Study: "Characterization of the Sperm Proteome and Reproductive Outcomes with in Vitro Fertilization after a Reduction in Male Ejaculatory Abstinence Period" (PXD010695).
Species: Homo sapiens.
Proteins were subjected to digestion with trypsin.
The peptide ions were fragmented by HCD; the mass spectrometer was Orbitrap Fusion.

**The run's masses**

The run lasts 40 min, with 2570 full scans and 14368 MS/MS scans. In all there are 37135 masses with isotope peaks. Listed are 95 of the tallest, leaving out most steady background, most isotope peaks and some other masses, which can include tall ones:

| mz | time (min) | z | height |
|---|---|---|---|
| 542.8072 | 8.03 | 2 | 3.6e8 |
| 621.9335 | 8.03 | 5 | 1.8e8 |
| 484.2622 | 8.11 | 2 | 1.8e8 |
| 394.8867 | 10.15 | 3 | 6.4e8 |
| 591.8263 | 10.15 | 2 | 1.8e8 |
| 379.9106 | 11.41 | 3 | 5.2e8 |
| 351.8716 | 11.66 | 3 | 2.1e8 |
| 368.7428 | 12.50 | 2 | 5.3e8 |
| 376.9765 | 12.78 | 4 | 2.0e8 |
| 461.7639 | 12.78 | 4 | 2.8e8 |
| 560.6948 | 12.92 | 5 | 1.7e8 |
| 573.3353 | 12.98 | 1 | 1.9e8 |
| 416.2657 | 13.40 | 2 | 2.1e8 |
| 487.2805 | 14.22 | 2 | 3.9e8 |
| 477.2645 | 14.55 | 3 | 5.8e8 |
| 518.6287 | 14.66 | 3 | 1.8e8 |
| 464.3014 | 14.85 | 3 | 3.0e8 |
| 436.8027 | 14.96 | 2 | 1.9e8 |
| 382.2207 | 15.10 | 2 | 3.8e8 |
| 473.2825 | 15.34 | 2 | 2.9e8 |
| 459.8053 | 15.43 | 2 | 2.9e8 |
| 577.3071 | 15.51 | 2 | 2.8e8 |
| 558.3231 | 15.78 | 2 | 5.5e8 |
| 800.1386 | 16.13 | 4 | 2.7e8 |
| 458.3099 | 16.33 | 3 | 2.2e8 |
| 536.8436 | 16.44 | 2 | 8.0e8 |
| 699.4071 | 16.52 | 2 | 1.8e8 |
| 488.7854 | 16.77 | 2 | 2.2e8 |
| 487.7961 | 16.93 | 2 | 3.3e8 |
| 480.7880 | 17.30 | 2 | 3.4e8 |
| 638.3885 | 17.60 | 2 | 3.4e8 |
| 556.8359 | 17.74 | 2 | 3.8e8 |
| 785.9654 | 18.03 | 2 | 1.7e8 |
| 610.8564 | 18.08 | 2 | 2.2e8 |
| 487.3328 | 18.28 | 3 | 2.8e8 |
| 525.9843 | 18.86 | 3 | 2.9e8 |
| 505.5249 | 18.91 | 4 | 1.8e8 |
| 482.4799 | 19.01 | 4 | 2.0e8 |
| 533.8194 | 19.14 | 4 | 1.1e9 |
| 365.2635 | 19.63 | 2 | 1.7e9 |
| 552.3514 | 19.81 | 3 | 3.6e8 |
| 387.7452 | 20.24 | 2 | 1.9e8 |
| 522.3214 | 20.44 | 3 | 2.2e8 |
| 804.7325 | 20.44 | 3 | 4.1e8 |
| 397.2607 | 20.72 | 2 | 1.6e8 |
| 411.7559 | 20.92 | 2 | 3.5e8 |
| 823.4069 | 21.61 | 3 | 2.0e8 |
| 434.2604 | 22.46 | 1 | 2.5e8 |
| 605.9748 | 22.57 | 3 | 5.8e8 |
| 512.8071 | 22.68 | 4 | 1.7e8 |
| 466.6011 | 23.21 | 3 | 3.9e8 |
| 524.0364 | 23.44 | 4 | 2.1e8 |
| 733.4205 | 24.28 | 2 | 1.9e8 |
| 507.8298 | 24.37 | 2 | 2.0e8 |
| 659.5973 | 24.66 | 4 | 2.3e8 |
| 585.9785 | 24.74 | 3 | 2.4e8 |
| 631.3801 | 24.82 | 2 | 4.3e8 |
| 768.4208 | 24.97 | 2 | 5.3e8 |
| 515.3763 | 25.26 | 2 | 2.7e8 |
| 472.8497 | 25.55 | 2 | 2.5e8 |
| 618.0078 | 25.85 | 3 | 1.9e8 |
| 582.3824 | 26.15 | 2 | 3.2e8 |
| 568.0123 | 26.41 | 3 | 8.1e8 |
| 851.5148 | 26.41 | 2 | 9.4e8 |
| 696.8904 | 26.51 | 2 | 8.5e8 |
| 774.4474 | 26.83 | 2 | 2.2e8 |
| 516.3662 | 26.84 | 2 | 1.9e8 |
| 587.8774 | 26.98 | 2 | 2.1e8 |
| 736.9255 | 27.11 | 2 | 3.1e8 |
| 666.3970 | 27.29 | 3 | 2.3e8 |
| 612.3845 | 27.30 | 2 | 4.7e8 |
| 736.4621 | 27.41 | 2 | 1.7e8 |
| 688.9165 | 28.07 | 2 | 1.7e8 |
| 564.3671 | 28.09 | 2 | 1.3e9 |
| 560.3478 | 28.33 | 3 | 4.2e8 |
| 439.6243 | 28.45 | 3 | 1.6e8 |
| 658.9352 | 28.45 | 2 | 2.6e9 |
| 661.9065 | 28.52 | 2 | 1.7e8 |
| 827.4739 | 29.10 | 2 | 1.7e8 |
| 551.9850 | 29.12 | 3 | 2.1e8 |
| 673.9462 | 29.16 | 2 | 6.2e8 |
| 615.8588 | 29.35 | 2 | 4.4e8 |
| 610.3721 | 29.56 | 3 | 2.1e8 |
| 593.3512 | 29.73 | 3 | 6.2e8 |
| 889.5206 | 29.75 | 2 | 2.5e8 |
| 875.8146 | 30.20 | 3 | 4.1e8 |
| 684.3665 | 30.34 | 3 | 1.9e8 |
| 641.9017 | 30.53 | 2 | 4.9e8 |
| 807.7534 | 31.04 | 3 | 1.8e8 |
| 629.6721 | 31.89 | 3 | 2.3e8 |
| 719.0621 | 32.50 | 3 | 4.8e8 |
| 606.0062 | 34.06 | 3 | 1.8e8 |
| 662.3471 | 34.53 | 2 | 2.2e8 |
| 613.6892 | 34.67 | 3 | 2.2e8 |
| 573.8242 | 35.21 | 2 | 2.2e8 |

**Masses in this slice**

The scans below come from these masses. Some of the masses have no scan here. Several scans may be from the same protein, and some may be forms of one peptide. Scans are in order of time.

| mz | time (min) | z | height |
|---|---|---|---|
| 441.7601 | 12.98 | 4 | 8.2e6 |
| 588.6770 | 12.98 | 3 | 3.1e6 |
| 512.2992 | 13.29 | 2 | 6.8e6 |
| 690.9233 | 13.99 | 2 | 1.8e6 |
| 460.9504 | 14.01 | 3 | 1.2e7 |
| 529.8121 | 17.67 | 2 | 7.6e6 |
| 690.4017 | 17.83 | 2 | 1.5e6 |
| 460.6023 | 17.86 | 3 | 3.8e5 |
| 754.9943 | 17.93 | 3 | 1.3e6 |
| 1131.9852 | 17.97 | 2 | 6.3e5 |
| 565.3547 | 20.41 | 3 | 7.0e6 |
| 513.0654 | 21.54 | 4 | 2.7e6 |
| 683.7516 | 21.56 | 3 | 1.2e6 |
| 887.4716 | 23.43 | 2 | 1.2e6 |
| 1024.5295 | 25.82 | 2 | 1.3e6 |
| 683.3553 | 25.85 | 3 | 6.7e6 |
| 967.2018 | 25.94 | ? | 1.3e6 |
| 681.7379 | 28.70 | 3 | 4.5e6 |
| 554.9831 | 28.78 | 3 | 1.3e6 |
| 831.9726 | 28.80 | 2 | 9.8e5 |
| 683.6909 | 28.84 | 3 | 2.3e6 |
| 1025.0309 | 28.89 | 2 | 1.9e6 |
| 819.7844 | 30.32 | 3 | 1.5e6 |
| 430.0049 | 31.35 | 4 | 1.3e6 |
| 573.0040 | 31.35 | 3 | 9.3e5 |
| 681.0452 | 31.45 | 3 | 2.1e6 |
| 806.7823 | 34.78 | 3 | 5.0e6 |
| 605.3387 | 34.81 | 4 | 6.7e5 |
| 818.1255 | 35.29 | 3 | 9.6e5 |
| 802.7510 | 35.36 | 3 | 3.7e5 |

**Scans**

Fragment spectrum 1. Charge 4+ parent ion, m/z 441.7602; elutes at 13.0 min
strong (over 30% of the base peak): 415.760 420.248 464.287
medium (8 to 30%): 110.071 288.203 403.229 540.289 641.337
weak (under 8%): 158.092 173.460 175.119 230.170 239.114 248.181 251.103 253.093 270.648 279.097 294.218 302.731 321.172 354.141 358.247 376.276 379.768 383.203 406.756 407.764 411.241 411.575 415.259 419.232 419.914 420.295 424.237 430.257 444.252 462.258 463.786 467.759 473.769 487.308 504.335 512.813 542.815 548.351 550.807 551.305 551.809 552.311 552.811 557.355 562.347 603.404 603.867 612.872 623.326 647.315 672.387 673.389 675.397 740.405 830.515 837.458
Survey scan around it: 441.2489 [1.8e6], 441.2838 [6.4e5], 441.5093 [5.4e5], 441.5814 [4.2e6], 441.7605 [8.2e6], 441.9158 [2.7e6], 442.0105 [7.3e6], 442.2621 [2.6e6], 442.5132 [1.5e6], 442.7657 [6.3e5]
Fragment assignments:
| m/z | ion |
|---|---|
| 175.119 | y1 |
| 288.203 | y2 |
| 403.229 | y3 |
| 540.289 | y4 |
| 270.648 | y4(2+) |
| 641.337 | y5 |
| 321.172 | y5(2+) |
| 740.405 | y6 |
| 837.458 | y7 |
| 419.232 | y7(2+) |
| 467.759 | y8(2+) |
| 294.218 | b1(2+) |
| 358.247 | b2(2+) |
| 830.515 | b3 |
| 415.760 | b3(2+) |
| 464.287 | b4(2+) |
| 512.813 | b5(2+) |
| 562.347 | b6(2+) |
| 612.872 | b7(2+) |
| 158.092 | y1-NH3 |
| 623.326 | y5-H2O |
| 406.756 | b3-H2O(2+) |
| 603.867 | b7-H2O(2+) |
| 239.114 | internal-TH |
| 253.093 | internal-HD |
| 354.141 | internal-THD |
| 647.315 | internal-PPVTHD |
| 110.071 | imm. H |
| 230.170 | cleaved tag |
Ranking:
  [TMT6plex]-K[TMT6plex]QDPPVTHDLR: 0.99

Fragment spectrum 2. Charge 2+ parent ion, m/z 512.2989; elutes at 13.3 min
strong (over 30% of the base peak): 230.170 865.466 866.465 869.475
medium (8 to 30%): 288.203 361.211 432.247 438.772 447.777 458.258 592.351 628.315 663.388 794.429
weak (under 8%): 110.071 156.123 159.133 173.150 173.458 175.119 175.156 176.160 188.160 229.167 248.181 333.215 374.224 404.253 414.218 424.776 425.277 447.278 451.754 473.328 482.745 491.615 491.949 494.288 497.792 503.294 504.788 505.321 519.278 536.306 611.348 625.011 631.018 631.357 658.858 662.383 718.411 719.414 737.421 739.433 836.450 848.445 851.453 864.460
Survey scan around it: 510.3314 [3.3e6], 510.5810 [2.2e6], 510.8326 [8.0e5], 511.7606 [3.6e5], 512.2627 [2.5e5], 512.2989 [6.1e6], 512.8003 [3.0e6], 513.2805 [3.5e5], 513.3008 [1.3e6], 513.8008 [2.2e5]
Fragment assignments: no ion series assigned
Ranking: no confident match

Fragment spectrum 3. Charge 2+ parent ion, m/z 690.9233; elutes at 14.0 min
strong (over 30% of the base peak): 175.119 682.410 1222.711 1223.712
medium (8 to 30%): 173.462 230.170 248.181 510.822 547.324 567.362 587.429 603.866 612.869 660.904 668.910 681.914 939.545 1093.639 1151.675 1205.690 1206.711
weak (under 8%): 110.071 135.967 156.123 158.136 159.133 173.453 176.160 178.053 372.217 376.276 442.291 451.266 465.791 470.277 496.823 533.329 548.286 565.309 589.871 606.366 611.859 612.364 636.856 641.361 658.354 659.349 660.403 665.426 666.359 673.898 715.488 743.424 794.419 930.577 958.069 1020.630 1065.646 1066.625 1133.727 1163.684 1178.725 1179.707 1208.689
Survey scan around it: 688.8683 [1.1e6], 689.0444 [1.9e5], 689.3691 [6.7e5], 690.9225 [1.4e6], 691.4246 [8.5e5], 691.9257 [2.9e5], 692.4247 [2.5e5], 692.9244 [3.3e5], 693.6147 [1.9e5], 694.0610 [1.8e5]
Fragment assignments:
| m/z | ion |
|---|---|
| 175.119 | y1 |
| 451.266 | y3 |
| 565.309 | y4 |
| 666.359 | y5 |
| 794.419 | y6 |
| 587.429 | b1 |
| 715.488 | b2 |
| 930.577 | b4 |
| 465.791 | b4(2+) |
| 1093.639 | b5 |
| 547.324 | b5(2+) |
| 603.866 | b6(2+) |
| 548.286 | y4-NH3 |
| 1065.646 | a5 |
| 681.914 | p-H2O(2+) |
| 682.410 | p-NH3(2+) |
| 230.170 | cleaved tag |
Ranking:
  [TMT6plex]-K[TMT6plex]QTNYLR: 0.99

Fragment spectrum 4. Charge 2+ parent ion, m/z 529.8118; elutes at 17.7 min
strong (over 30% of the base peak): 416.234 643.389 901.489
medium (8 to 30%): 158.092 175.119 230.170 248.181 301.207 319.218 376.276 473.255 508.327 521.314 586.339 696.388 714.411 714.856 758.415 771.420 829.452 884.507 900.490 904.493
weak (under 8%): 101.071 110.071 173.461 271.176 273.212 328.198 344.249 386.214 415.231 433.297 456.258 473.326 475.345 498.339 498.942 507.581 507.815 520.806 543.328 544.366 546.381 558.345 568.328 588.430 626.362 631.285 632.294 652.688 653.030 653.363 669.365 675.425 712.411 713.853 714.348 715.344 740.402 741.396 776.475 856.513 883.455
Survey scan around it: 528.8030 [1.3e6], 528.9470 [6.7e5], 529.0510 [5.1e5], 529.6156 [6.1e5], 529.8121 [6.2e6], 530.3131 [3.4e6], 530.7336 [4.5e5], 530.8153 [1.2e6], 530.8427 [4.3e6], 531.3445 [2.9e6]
Fragment assignments:
| m/z | ion |
|---|---|
| 175.119 | y1 |
| 643.389 | y6 |
| 758.415 | y7 |
| 301.207 | b1 |
| 416.234 | b2 |
| 473.255 | b3 |
| 586.339 | b4 |
| 771.420 | b6 |
| 884.507 | b7 |
| 158.092 | y1-NH3 |
| 271.176 | y2-NH3 |
| 328.198 | y3-NH3 |
| 456.258 | y4-NH3 |
| 626.362 | y6-NH3 |
| 741.396 | y7-NH3 |
| 568.328 | b4-H2O |
| 696.388 | b5-H2O |
| 273.212 | a1 |
| 558.345 | a4 |
| 856.513 | a7 |
| 520.806 | p-H2O(2+) |
| 101.071 | imm. Q |
| 230.170 | cleaved tag |
Ranking:
  [TMT6plex]-AN[Deamidated]GIQGLR: 0.99

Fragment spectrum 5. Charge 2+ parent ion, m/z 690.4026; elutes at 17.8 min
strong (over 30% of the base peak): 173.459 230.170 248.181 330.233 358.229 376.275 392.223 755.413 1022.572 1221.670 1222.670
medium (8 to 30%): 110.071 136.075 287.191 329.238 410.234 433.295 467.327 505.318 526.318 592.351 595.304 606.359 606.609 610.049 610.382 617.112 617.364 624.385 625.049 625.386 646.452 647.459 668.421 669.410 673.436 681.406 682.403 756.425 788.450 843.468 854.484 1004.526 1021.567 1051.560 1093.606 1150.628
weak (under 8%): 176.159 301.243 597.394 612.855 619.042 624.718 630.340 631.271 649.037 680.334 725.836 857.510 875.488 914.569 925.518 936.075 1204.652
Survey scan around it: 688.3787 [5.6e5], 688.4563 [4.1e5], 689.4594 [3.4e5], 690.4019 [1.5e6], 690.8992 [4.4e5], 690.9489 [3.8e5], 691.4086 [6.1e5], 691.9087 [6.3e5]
Fragment assignments:
| m/z | ion |
|---|---|
| 376.275 | y1 |
| 505.318 | y2 |
| 592.351 | y3 |
| 755.413 | y4 |
| 854.484 | y5 |
| 925.518 | y6 |
| 1022.572 | y7 |
| 1093.606 | y8 |
| 287.191 | b1 |
| 358.229 | b2 |
| 526.318 | b4 |
| 625.386 | b5 |
| 788.450 | b6 |
| 875.488 | b7 |
| 1004.526 | b8 |
| 330.233 | a2 |
| 597.394 | a5 |
| 136.075 | imm. Y |
| 230.170 | cleaved tag |
Ranking:
  [TMT6plex]-GAPAVYSEK[TMT6plex]: 0.99

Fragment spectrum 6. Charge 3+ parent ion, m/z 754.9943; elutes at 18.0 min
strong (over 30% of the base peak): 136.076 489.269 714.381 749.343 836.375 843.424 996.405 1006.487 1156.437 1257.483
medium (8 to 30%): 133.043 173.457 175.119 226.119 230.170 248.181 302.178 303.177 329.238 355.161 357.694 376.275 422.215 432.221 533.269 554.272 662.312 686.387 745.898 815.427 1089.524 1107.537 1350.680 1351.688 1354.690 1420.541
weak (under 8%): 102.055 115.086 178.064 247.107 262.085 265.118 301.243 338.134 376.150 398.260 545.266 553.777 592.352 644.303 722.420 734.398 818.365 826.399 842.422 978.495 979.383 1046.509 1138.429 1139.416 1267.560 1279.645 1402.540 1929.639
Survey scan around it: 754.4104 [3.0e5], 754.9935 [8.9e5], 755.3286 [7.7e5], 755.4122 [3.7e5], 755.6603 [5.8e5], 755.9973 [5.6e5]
Fragment assignments:
| m/z | ion |
|---|---|
| 175.119 | y1 |
| 303.177 | y2 |
| 432.221 | y3 |
| 533.269 | y4 |
| 662.312 | y5 |
| 749.343 | y6 |
| 836.375 | y7 |
| 996.405 | y8 |
| 1156.437 | y9 |
| 1257.483 | y10 |
| 1420.541 | y11 |
| 329.238 | b1 |
| 489.269 | b2 |
| 714.381 | b4 |
| 843.424 | b5 |
| 1006.487 | b6 |
| 1107.537 | b7 |
| 1267.560 | b8 |
| 644.303 | y5-H2O |
| 818.365 | y7-H2O |
| 979.383 | y8-NH3 |
| 1138.429 | y9-H2O |
| 1139.416 | y9-NH3 |
| 1402.540 | y11-H2O |
| 826.399 | b5-NH3 |
| 1089.524 | b7-H2O |
| 301.243 | a1 |
| 686.387 | a4 |
| 815.427 | a5 |
| 978.495 | a6 |
| 226.119 | internal-PQ |
| 247.107 | internal-YT-H2O |
| 262.085 | internal-TC[Carbamidomethyl] |
| 265.118 | internal-YT |
| 355.161 | internal-PQE |
| 102.055 | imm. E |
| 133.043 | imm. C(cam) |
| 136.076 | imm. Y |
| 230.170 | cleaved tag |
Ranking:
  [TMT6plex]-VC[Carbamidomethyl]PQEYTC[Carbamidomethyl]C[Carbamidomethyl]SSETEQR: 0.99

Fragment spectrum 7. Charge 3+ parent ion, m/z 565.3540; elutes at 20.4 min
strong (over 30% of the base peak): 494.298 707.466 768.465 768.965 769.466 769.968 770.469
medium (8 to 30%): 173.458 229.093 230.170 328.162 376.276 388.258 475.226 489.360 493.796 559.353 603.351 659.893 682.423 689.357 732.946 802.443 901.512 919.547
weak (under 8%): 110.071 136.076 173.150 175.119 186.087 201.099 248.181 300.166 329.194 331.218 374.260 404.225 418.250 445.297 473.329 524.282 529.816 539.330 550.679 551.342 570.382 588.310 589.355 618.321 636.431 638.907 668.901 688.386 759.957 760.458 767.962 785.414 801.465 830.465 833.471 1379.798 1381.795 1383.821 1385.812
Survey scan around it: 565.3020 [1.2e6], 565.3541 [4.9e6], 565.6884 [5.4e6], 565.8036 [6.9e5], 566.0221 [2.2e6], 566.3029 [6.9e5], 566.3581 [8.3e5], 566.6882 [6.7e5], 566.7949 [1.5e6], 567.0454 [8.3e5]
Fragment assignments:
| m/z | ion |
|---|---|
| 376.276 | y1 |
| 489.360 | y2 |
| 636.431 | y3 |
| 707.466 | y4 |
| 919.547 | y6 |
| 638.907 | y7(2+) |
| 682.423 | y8(2+) |
| 331.218 | b1 |
| 418.250 | b2 |
| 388.258 | b3(2+) |
| 494.298 | b5(2+) |
| 529.816 | b6(2+) |
| 603.351 | b7(2+) |
| 659.893 | b8(2+) |
| 559.353 | p-H2O(3+) |
| 230.170 | cleaved tag |
Ranking:
  [TMT6plex]-TSK[TMT6plex]PDAFIK[TMT6plex]: 0.99

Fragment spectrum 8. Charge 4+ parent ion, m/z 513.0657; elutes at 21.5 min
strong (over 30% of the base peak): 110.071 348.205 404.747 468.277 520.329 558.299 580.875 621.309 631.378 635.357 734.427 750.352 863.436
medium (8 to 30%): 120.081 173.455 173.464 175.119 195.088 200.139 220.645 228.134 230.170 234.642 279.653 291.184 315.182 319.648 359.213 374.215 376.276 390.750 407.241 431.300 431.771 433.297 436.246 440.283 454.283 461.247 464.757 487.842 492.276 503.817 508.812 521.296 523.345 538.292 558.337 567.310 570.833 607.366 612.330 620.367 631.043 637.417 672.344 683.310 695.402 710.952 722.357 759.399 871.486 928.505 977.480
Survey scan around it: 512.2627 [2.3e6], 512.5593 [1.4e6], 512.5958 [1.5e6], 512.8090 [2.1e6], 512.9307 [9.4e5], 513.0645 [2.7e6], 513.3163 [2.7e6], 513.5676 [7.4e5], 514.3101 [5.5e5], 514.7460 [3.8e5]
Fragment assignments:
| m/z | ion |
|---|---|
| 376.276 | y1 |
| 431.300 | y3(2+) |
| 487.842 | y4(2+) |
| 580.875 | y6(2+) |
| 637.417 | y7(2+) |
| 710.952 | y8(2+) |
| 315.182 | b3(2+) |
| 538.292 | b7(2+) |
| 612.330 | b3-NH3 |
| 759.399 | b4-NH3 |
| 508.812 | p-NH3(4+) |
| 120.081 | imm. F |
| 230.170 | cleaved tag |
Ranking:
  [TMT6plex]-RNEFLGELQK[TMT6plex]K[TMT6plex]: 0.99

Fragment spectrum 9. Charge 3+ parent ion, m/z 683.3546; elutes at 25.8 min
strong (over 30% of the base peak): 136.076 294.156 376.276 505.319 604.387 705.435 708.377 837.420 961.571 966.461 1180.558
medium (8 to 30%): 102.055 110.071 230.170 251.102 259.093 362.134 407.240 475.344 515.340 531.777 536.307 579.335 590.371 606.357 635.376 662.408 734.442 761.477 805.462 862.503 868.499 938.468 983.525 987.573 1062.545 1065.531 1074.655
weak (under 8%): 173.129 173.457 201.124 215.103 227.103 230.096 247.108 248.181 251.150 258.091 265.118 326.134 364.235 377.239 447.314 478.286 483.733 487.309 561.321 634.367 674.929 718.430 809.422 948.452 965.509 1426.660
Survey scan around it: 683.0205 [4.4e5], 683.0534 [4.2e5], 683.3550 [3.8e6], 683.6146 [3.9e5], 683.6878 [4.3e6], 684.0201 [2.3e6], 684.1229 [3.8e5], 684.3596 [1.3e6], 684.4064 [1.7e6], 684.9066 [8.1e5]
Fragment assignments:
| m/z | ion |
|---|---|
| 376.276 | y1 |
| 505.319 | y2 |
| 604.387 | y3 |
| 705.435 | y4 |
| 868.499 | y5 |
| 983.525 | y6 |
| 377.239 | b1 |
| 478.286 | b2 |
| 579.335 | b3 |
| 708.377 | b4 |
| 837.420 | b5 |
| 966.461 | b6 |
| 1065.531 | b7 |
| 1180.558 | b8 |
| 487.309 | y2-H2O |
| 965.509 | y6-H2O |
| 561.321 | b3-H2O |
| 948.452 | b6-H2O |
| 1426.660 | b10-H2O |
| 809.422 | a5 |
| 938.468 | a6 |
| 173.129 | internal-TV-CO |
| 201.124 | internal-TV |
| 215.103 | internal-VD |
| 247.108 | internal-YT-H2O |
| 259.093 | internal-EE |
| 265.118 | internal-YT |
| 102.055 | imm. E |
| 136.076 | imm. Y |
| 230.170 | cleaved tag |
Ranking:
  [TMT6plex]-FTTEEEVDYTVEK[TMT6plex]: 0.99

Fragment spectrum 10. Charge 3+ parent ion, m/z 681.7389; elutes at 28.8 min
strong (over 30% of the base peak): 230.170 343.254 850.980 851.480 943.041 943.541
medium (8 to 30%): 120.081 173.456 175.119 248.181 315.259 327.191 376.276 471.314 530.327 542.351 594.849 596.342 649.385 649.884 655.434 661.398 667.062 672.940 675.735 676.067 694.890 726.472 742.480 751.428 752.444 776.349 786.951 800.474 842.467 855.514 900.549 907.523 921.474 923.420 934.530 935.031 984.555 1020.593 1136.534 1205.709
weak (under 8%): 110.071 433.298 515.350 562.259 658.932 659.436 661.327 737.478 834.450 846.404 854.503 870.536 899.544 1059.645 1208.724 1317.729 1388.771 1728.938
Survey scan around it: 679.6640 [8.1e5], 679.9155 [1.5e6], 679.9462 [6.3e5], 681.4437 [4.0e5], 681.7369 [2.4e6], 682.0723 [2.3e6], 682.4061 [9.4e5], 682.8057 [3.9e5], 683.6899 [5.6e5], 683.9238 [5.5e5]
Fragment assignments:
| m/z | ion |
|---|---|
| 175.119 | y1 |
| 1059.645 | y7 |
| 530.327 | y7(2+) |
| 594.849 | y8(2+) |
| 1317.729 | y9 |
| 1388.771 | y10 |
| 694.890 | y10(2+) |
| 751.428 | y11(2+) |
| 786.951 | y12(2+) |
| 850.980 | y13(2+) |
| 343.254 | b1 |
| 471.314 | b2 |
| 542.351 | b3 |
| 655.434 | b4 |
| 726.472 | b5 |
| 855.514 | b6 |
| 984.555 | b7 |
| 515.350 | y2-NH3 |
| 742.480 | y4-NH3 |
| 870.536 | y5-NH3 |
| 842.467 | y13-NH3(2+) |
| 315.259 | a1 |
| 675.735 | p-H2O(3+) |
| 676.067 | p-NH3(3+) |
| 230.170 | cleaved tag |
| 851.480 | y13(2+) iso1 |
Ranking:
  [TMT6plex]-IQALAEETAQNLK[TMT6plex]R: 0.99

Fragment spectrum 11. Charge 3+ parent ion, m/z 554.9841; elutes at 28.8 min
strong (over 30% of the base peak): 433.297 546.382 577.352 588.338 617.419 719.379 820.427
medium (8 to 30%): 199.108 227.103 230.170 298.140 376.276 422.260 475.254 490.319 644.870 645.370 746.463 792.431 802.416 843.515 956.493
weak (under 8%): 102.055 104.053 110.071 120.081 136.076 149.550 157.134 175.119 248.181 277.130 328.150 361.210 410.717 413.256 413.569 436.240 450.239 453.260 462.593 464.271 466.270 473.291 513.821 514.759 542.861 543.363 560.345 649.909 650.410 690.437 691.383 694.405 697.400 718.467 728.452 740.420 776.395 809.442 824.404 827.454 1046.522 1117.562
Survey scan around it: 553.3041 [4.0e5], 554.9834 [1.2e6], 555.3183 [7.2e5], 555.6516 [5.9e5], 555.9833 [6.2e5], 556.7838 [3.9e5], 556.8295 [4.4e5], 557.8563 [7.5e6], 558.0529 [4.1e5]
Fragment assignments:
| m/z | ion |
|---|---|
| 376.276 | y1 |
| 433.297 | y2 |
| 546.382 | y3 |
| 617.419 | y4 |
| 746.463 | y5 |
| 843.515 | y6 |
| 422.260 | y6(2+) |
| 361.210 | b1 |
| 475.254 | b2 |
| 588.338 | b3 |
| 719.379 | b4 |
| 820.427 | b5 |
| 1046.522 | b7 |
| 1117.562 | b8 |
| 728.452 | y5-H2O |
| 413.256 | y6-H2O(2+) |
| 464.271 | y7-NH3(2+) |
| 802.416 | b5-H2O |
| 560.345 | a3 |
| 691.383 | a4 |
| 792.431 | a5 |
| 199.108 | internal-TP |
| 227.103 | internal-PE |
| 298.140 | internal-PEA |
| 328.150 | internal-TPE |
| 102.055 | imm. E |
| 104.053 | imm. M |
| 230.170 | cleaved tag |
Ranking:
  [TMT6plex]-MNLMTPEALGK[TMT6plex]: 0.99

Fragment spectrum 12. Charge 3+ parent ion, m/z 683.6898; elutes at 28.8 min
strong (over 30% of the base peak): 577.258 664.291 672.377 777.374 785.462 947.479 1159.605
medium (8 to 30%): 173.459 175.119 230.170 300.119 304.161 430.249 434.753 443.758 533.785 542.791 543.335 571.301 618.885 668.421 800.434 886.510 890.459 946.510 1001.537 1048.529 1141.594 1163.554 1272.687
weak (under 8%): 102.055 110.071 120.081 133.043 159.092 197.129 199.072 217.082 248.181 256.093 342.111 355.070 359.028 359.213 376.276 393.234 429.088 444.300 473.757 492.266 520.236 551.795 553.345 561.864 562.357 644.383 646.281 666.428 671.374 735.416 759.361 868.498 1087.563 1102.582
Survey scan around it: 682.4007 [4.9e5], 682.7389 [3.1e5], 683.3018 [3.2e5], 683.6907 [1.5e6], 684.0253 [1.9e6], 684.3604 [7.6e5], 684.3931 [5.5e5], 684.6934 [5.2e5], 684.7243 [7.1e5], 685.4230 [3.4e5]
Fragment assignments:
| m/z | ion |
|---|---|
| 175.119 | y1 |
| 304.161 | y2 |
| 520.236 | y4 |
| 577.258 | y5 |
| 664.291 | y6 |
| 777.374 | y7 |
| 890.459 | y8 |
| 947.479 | y9 |
| 1048.529 | y10 |
| 1163.554 | y11 |
| 359.213 | b1 |
| 430.249 | b2 |
| 543.335 | b3 |
| 672.377 | b4 |
| 785.462 | b5 |
| 886.510 | b6 |
| 1001.537 | b7 |
| 1102.582 | b8 |
| 1159.605 | b9 |
| 1272.687 | b10 |
| 646.281 | y6-H2O |
| 759.361 | y7-H2O |
| 868.498 | b6-H2O |
| 1141.594 | b9-H2O |
| 644.383 | a4 |
| 199.072 | internal-TD-H2O |
| 217.082 | internal-TD |
| 102.055 | imm. E |
| 230.170 | cleaved tag |
Ranking:
  [TMT6plex]-EALELTDTGLLSGSEER: 0.99

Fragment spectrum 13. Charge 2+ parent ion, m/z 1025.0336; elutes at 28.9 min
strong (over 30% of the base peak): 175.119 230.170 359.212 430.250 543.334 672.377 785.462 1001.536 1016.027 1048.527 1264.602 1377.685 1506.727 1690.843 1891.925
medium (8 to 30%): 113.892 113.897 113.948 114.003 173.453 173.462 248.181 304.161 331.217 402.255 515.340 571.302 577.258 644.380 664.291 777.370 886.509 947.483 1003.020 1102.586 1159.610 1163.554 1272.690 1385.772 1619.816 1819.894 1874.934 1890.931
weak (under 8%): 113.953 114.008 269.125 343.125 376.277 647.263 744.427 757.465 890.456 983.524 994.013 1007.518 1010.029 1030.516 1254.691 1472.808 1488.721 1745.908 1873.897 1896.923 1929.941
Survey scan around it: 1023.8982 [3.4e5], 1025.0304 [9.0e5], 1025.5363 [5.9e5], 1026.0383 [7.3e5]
Same neutral mass as scan 12, in a different charge state and at about the same time. Shared peaks include that scan's y2, y5, y6, y7, y8, y9, y10 and y11.
Fragment assignments:
| m/z | ion |
|---|---|
| 175.119 | y1 |
| 304.161 | y2 |
| 577.258 | y5 |
| 664.291 | y6 |
| 777.370 | y7 |
| 890.456 | y8 |
| 947.483 | y9 |
| 1048.527 | y10 |
| 1163.554 | y11 |
| 1264.602 | y12 |
| 1377.685 | y13 |
| 1506.727 | y14 |
| 1619.816 | y15 |
| 1690.843 | y16 |
| 359.212 | b1 |
| 430.250 | b2 |
| 543.334 | b3 |
| 672.377 | b4 |
| 785.462 | b5 |
| 886.509 | b6 |
| 1001.536 | b7 |
| 1102.586 | b8 |
| 1159.610 | b9 |
| 1272.690 | b10 |
| 1385.772 | b11 |
| 1472.808 | b12 |
| 1745.908 | b15 |
| 1874.934 | b16 |
| 647.263 | y6-NH3 |
| 1030.516 | y10-H2O |
| 1488.721 | y14-H2O |
| 983.524 | b7-H2O |
| 331.217 | a1 |
| 402.255 | a2 |
| 515.340 | a3 |
| 644.380 | a4 |
| 757.465 | a5 |
| 1016.027 | p-H2O(2+) |
| 230.170 | cleaved tag |
Ranking:
  [TMT6plex]-EALELTDTGLLSGSEER: 0.99

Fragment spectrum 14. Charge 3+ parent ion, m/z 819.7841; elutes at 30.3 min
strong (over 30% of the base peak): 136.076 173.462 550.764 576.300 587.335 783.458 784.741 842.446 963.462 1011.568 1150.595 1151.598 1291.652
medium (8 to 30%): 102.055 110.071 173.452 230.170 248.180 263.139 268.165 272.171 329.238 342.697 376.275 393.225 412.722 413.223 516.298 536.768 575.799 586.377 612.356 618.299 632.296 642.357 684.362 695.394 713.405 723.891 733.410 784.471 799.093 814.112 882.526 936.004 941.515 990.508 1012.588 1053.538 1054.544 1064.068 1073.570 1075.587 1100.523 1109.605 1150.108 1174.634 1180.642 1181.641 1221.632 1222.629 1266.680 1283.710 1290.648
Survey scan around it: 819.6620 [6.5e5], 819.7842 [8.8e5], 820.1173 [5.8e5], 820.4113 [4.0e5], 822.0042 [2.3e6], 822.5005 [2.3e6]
Fragment assignments:
| m/z | ion |
|---|---|
| 272.171 | y2 |
| 1073.570 | y8 |
| 1283.710 | y10 |
| 642.357 | y10(2+) |
| 723.891 | y11(2+) |
| 936.004 | y15(2+) |
| 1064.068 | y18(2+) |
| 516.298 | b3 |
| 587.335 | b4 |
| 783.458 | b6 |
| 882.526 | b7 |
| 1011.568 | b8 |
| 1174.634 | b9 |
| 684.362 | y5-NH3 |
| 1266.680 | y10-NH3 |
| 814.112 | p-NH3(3+) |
| 268.165 | internal-APV |
| 102.055 | imm. E |
| 136.076 | imm. Y |
| 230.170 | cleaved tag |
Ranking:
  [TMT6plex]-TGQAPVVEYPIC[Carbamidomethyl]LVC[Carbamidomethyl]LRPR: 0.99

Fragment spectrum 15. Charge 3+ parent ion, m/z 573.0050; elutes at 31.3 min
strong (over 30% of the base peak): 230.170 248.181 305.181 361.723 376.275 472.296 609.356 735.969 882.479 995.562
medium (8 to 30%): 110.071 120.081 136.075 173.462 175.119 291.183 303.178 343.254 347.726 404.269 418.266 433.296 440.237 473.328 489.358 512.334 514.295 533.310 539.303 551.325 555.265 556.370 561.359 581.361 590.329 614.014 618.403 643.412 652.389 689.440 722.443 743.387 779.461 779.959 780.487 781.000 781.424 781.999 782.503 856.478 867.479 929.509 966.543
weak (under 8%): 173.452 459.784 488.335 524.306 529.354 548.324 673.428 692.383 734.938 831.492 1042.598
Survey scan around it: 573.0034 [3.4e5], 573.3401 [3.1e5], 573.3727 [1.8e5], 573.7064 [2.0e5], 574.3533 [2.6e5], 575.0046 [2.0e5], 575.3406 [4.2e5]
Fragment assignments:
| m/z | ion |
|---|---|
| 175.119 | y1 |
| 303.178 | y2 |
| 440.237 | y3 |
| 539.303 | y4 |
| 652.389 | y5 |
| 781.424 | y6 |
| 882.479 | y7 |
| 995.562 | y8 |
| 343.254 | b1 |
| 472.296 | b2 |
| 609.356 | b3 |
| 305.181 | b3(2+) |
| 722.443 | b4 |
| 361.723 | b4(2+) |
| 418.266 | b5(2+) |
| 533.310 | b7(2+) |
| 459.784 | b6-H2O(2+) |
| 524.306 | b7-H2O(2+) |
| 581.361 | a3 |
| 110.071 | imm. H |
| 230.170 | cleaved tag |
Ranking:
  [TMT6plex]-LEHLITELVHQR: 0.99

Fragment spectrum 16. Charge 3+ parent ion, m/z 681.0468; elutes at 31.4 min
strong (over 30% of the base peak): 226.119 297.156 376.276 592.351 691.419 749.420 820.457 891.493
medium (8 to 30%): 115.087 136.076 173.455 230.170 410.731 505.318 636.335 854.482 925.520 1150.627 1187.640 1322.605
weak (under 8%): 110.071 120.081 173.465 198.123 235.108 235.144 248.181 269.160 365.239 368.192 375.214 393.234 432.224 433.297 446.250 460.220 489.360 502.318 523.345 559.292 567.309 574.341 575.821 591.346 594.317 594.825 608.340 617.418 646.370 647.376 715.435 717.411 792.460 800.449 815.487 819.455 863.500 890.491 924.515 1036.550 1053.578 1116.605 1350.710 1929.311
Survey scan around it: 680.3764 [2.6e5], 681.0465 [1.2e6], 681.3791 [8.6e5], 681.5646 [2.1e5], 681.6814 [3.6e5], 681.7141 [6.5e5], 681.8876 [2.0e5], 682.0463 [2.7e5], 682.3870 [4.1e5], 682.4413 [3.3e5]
Fragment assignments:
| m/z | ion |
|---|---|
| 376.276 | y1 |
| 505.318 | y2 |
| 592.351 | y3 |
| 691.419 | y4 |
| 854.482 | y5 |
| 925.520 | y6 |
| 1053.578 | y7 |
| 1150.627 | y8 |
| 575.821 | y8(2+) |
| 393.234 | b1 |
| 636.335 | b3 |
| 749.420 | b4 |
| 820.457 | b5 |
| 891.493 | b6 |
| 1116.605 | b8 |
| 1187.640 | b9 |
| 1350.710 | b10 |
| 574.341 | y3-H2O |
| 1036.550 | y7-NH3 |
| 567.309 | y8-NH3(2+) |
| 365.239 | a1 |
| 608.340 | a3 |
| 792.460 | a5 |
| 863.500 | a6 |
| 198.123 | internal-PQ-CO |
| 226.119 | internal-PQ |
| 235.108 | internal-AY |
| 297.156 | internal-APQ |
| 368.192 | internal-AAPQ |
| 460.220 | internal-PQAY |
| 559.292 | internal-PQAYV |
| 136.076 | imm. Y |
| 230.170 | cleaved tag |
Ranking:
  [TMT6plex]-YGWLAAPQAYVSEK[TMT6plex]: 0.99

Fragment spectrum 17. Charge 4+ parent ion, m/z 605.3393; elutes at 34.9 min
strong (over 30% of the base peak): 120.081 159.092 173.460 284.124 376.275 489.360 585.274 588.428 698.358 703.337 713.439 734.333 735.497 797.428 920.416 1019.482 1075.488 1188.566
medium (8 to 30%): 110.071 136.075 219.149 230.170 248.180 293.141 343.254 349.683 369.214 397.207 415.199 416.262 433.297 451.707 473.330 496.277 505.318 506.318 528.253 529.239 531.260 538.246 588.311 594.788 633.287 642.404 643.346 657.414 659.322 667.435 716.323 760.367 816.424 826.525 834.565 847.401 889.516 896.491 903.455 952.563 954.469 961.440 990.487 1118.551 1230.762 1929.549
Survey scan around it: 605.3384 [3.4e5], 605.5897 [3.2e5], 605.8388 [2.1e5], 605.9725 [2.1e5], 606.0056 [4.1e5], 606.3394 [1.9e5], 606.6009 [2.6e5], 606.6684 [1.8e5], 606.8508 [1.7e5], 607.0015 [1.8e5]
Fragment assignments:
| m/z | ion |
|---|---|
| 376.275 | y1 |
| 489.360 | y2 |
| 588.428 | y3 |
| 735.497 | y4 |
| 834.565 | y5 |
| 1230.762 | y9 |
| 531.260 | b3 |
| 659.322 | b4 |
| 760.367 | b5 |
| 847.401 | b6 |
| 961.440 | b7 |
| 1075.488 | b8 |
| 1188.566 | b9 |
| 284.124 | internal-PAD |
| 397.207 | internal-IPAD |
| 496.277 | internal-PADIV |
| 643.346 | internal-PADIVF |
| 120.081 | imm. F |
| 230.170 | cleaved tag |
Ranking:
  [TMT6plex]-EGDQTSNNIPADIVFVLK[TMT6plex]: 0.99
Looks chimeric with: [TMT6plex]-DC[Carbamidomethyl]GATWVVLGHSER (3+), giving y4 528.253, y5 585.274, b4 633.287, y6 698.358, b5 734.333, y7 797.428, y8 896.491, b6 920.416, b7 1019.482, b8 1118.551

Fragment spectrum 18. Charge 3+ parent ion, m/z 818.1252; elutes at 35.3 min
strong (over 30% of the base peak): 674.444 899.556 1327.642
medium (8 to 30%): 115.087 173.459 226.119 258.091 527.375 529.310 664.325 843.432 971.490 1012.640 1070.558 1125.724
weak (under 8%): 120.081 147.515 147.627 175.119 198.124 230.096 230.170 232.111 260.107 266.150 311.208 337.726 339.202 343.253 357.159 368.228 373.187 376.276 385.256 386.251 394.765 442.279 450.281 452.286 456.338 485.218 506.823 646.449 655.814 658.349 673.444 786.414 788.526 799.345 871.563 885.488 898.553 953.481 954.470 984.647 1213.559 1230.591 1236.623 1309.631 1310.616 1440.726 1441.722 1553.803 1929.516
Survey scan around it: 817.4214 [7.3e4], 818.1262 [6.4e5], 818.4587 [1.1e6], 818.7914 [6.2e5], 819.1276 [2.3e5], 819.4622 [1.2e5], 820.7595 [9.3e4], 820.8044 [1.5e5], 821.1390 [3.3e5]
Fragment assignments:
| m/z | ion |
|---|---|
| 175.119 | y1 |
| 385.256 | y3 |
| 442.279 | y4 |
| 529.310 | y5 |
| 658.349 | y6 |
| 786.414 | y7 |
| 843.432 | y8 |
| 971.490 | y9 |
| 1070.558 | y10 |
| 1230.591 | y11 |
| 1327.642 | y12 |
| 664.325 | y12(2+) |
| 1440.726 | y13 |
| 1553.803 | y14 |
| 343.253 | b1 |
| 456.338 | b2 |
| 527.375 | b3 |
| 674.444 | b4 |
| 899.556 | b6 |
| 1012.640 | b7 |
| 1125.724 | b8 |
| 368.228 | y3-NH3 |
| 953.481 | y9-H2O |
| 954.470 | y9-NH3 |
| 1213.559 | y11-NH3 |
| 1309.631 | y12-H2O |
| 1310.616 | y12-NH3 |
| 655.814 | y12-NH3(2+) |
| 646.449 | a4 |
| 871.563 | a6 |
| 984.647 | a7 |
| 198.124 | internal-PQ-CO |
| 226.119 | internal-PQ |
| 230.096 | internal-PC[Carbamidomethyl]-CO |
| 232.111 | internal-C[Carbamidomethyl]V-CO |
| 258.091 | internal-PC[Carbamidomethyl] |
| 260.107 | internal-C[Carbamidomethyl]V |
| 339.202 | internal-PQL |
| 357.159 | internal-PC[Carbamidomethyl]V |
| 373.187 | internal-FPQ |
| 452.286 | internal-PQLL |
| 485.218 | internal-PC[Carbamidomethyl]VQ |
| 120.081 | imm. F |
| 230.170 | cleaved tag |
| 1441.722 | y13 iso1 |
Ranking:
  [TMT6plex]-LLAFPQLLPC[Carbamidomethyl]VQGQESGPLR: 0.99

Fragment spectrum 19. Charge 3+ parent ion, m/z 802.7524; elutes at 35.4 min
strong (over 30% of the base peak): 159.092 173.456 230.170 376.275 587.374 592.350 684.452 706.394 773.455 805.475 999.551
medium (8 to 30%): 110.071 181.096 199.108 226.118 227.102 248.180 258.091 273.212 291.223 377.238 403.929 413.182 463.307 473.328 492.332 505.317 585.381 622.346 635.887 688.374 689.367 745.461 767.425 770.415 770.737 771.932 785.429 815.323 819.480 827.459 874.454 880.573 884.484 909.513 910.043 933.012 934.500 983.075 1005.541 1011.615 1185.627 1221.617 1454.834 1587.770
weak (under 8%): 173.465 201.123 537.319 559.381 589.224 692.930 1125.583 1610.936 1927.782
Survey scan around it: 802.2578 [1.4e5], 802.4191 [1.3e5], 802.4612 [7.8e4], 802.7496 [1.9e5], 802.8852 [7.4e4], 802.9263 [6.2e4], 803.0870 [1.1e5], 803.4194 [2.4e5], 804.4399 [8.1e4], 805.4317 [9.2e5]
Fragment assignments:
| m/z | ion |
|---|---|
| 376.275 | y1 |
| 505.317 | y2 |
| 592.350 | y3 |
| 706.394 | y4 |
| 819.480 | y5 |
| 934.500 | y6 |
| 1005.541 | y7 |
| 1221.617 | y9 |
| 377.238 | b1 |
| 587.374 | b3 |
| 773.455 | b4 |
| 999.551 | b6 |
| 1185.627 | b7 |
| 1587.770 | b11 |
| 689.367 | y4-NH3 |
| 559.381 | a3 |
| 745.461 | a4 |
| 199.108 | internal-PE-CO |
| 227.102 | internal-PE |
| 413.182 | internal-WPE |
| 159.092 | imm. W |
| 230.170 | cleaved tag |
Ranking:
  [TMT6plex]-FPLWPEWSEADINSEK[TMT6plex]: 0.99

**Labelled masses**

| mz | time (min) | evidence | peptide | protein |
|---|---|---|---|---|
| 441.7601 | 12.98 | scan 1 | [TMT6plex]-K[TMT6plex]QDPPVTHDLR | DNAJB1 |
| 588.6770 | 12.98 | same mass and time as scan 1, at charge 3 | [TMT6plex]-K[TMT6plex]QDPPVTHDLR | DNAJB1 |
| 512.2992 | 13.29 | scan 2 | unknown | - |
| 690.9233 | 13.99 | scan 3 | [TMT6plex]-K[TMT6plex]QTNYLR | DYNC1H1 |
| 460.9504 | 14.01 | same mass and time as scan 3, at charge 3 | [TMT6plex]-K[TMT6plex]QTNYLR | DYNC1H1 |
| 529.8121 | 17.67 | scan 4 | [TMT6plex]-AN[Deamidated]GIQGLR | IDE |
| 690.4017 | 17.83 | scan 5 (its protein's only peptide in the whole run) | [TMT6plex]-GAPAVYSEK[TMT6plex] | MYO18A (rests on one peptide) |
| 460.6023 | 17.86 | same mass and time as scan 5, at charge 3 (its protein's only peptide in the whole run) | [TMT6plex]-GAPAVYSEK[TMT6plex] | MYO18A (rests on one peptide) |
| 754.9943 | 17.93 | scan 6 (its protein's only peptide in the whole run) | [TMT6plex]-VC[Carbamidomethyl]PQEYTC[Carbamidomethyl]C[Carbamidomethyl]SSETEQR | GPC2 (rests on one peptide) |
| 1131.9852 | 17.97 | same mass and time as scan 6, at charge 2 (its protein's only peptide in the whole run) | [TMT6plex]-VC[Carbamidomethyl]PQEYTC[Carbamidomethyl]C[Carbamidomethyl]SSETEQR | GPC2 (rests on one peptide) |
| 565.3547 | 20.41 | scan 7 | [TMT6plex]-TSK[TMT6plex]PDAFIK[TMT6plex] | ADGB |
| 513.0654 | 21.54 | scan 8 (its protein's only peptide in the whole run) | [TMT6plex]-RNEFLGELQK[TMT6plex]K[TMT6plex] | SEPTIN11 (or a close relative) (rests on one peptide) |
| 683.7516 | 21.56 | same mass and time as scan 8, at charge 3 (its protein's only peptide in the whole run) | [TMT6plex]-RNEFLGELQK[TMT6plex]K[TMT6plex] | SEPTIN11 (or a close relative) (rests on one peptide) |
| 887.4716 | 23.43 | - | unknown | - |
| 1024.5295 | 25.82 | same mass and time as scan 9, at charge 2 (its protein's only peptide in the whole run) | [TMT6plex]-FTTEEEVDYTVEK[TMT6plex] | NFS1 (rests on one peptide) |
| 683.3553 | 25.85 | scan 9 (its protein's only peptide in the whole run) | [TMT6plex]-FTTEEEVDYTVEK[TMT6plex] | NFS1 (rests on one peptide) |
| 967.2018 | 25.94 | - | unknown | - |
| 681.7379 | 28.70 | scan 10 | [TMT6plex]-IQALAEETAQNLK[TMT6plex]R | EXOC8 |
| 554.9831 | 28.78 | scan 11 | [TMT6plex]-MNLMTPEALGK[TMT6plex] | EXOC8 |
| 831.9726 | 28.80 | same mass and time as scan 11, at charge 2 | [TMT6plex]-MNLMTPEALGK[TMT6plex] | EXOC8 |
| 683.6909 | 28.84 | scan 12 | [TMT6plex]-EALELTDTGLLSGSEER | DYNC1H1 |
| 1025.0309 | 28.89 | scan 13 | [TMT6plex]-EALELTDTGLLSGSEER | DYNC1H1 |
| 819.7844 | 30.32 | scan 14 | [TMT6plex]-TGQAPVVEYPIC[Carbamidomethyl]LVC[Carbamidomethyl]LRPR | PRR30 |
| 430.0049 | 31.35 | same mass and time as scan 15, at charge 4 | [TMT6plex]-LEHLITELVHQR | DYNC1H1 |
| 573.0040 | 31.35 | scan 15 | [TMT6plex]-LEHLITELVHQR | DYNC1H1 |
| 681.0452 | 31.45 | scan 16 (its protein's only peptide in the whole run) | [TMT6plex]-YGWLAAPQAYVSEK[TMT6plex] | GBE1 (rests on one peptide) |
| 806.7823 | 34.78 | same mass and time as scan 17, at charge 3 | [TMT6plex]-EGDQTSNNIPADIVFVLK[TMT6plex] | DNAJB1 |
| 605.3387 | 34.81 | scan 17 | [TMT6plex]-EGDQTSNNIPADIVFVLK[TMT6plex] | DNAJB1 |
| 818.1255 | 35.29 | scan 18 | [TMT6plex]-LLAFPQLLPC[Carbamidomethyl]VQGQESGPLR | PRR30 |
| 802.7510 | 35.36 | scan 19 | [TMT6plex]-FPLWPEWSEADINSEK[TMT6plex] | ADGB |

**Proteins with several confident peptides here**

- Scans 1 and 17: 2 peptides of DnaJ homolog subfamily B member 1 (DNAJB1, P25685). These scans cover residues 159-169 and 223-240 of its 340 residues.
- Scans 3, 12, 13 and 15: 3 peptides of Cytoplasmic dynein 1 heavy chain 1 (DYNC1H1, Q14204). These scans cover residues 1302-1318, 1808-1819 and 4443-4449 of its 4646 residues.
- Scans 7 and 19: 2 peptides of Androglobin (ADGB, Q8N7X0). These scans cover residues 45-60 and 1139-1147 of its 1667 residues.
- Scans 10 and 11: 2 peptides of Exocyst complex component 8 (EXOC8, Q8IYI6). These scans cover residues 48-61 and 578-588 of its 725 residues.
- Scans 14 and 18: 2 peptides of Proline-rich protein 30 (PRR30, Q53SZ7). These scans cover residues 241-259 and 274-293 of its 412 residues.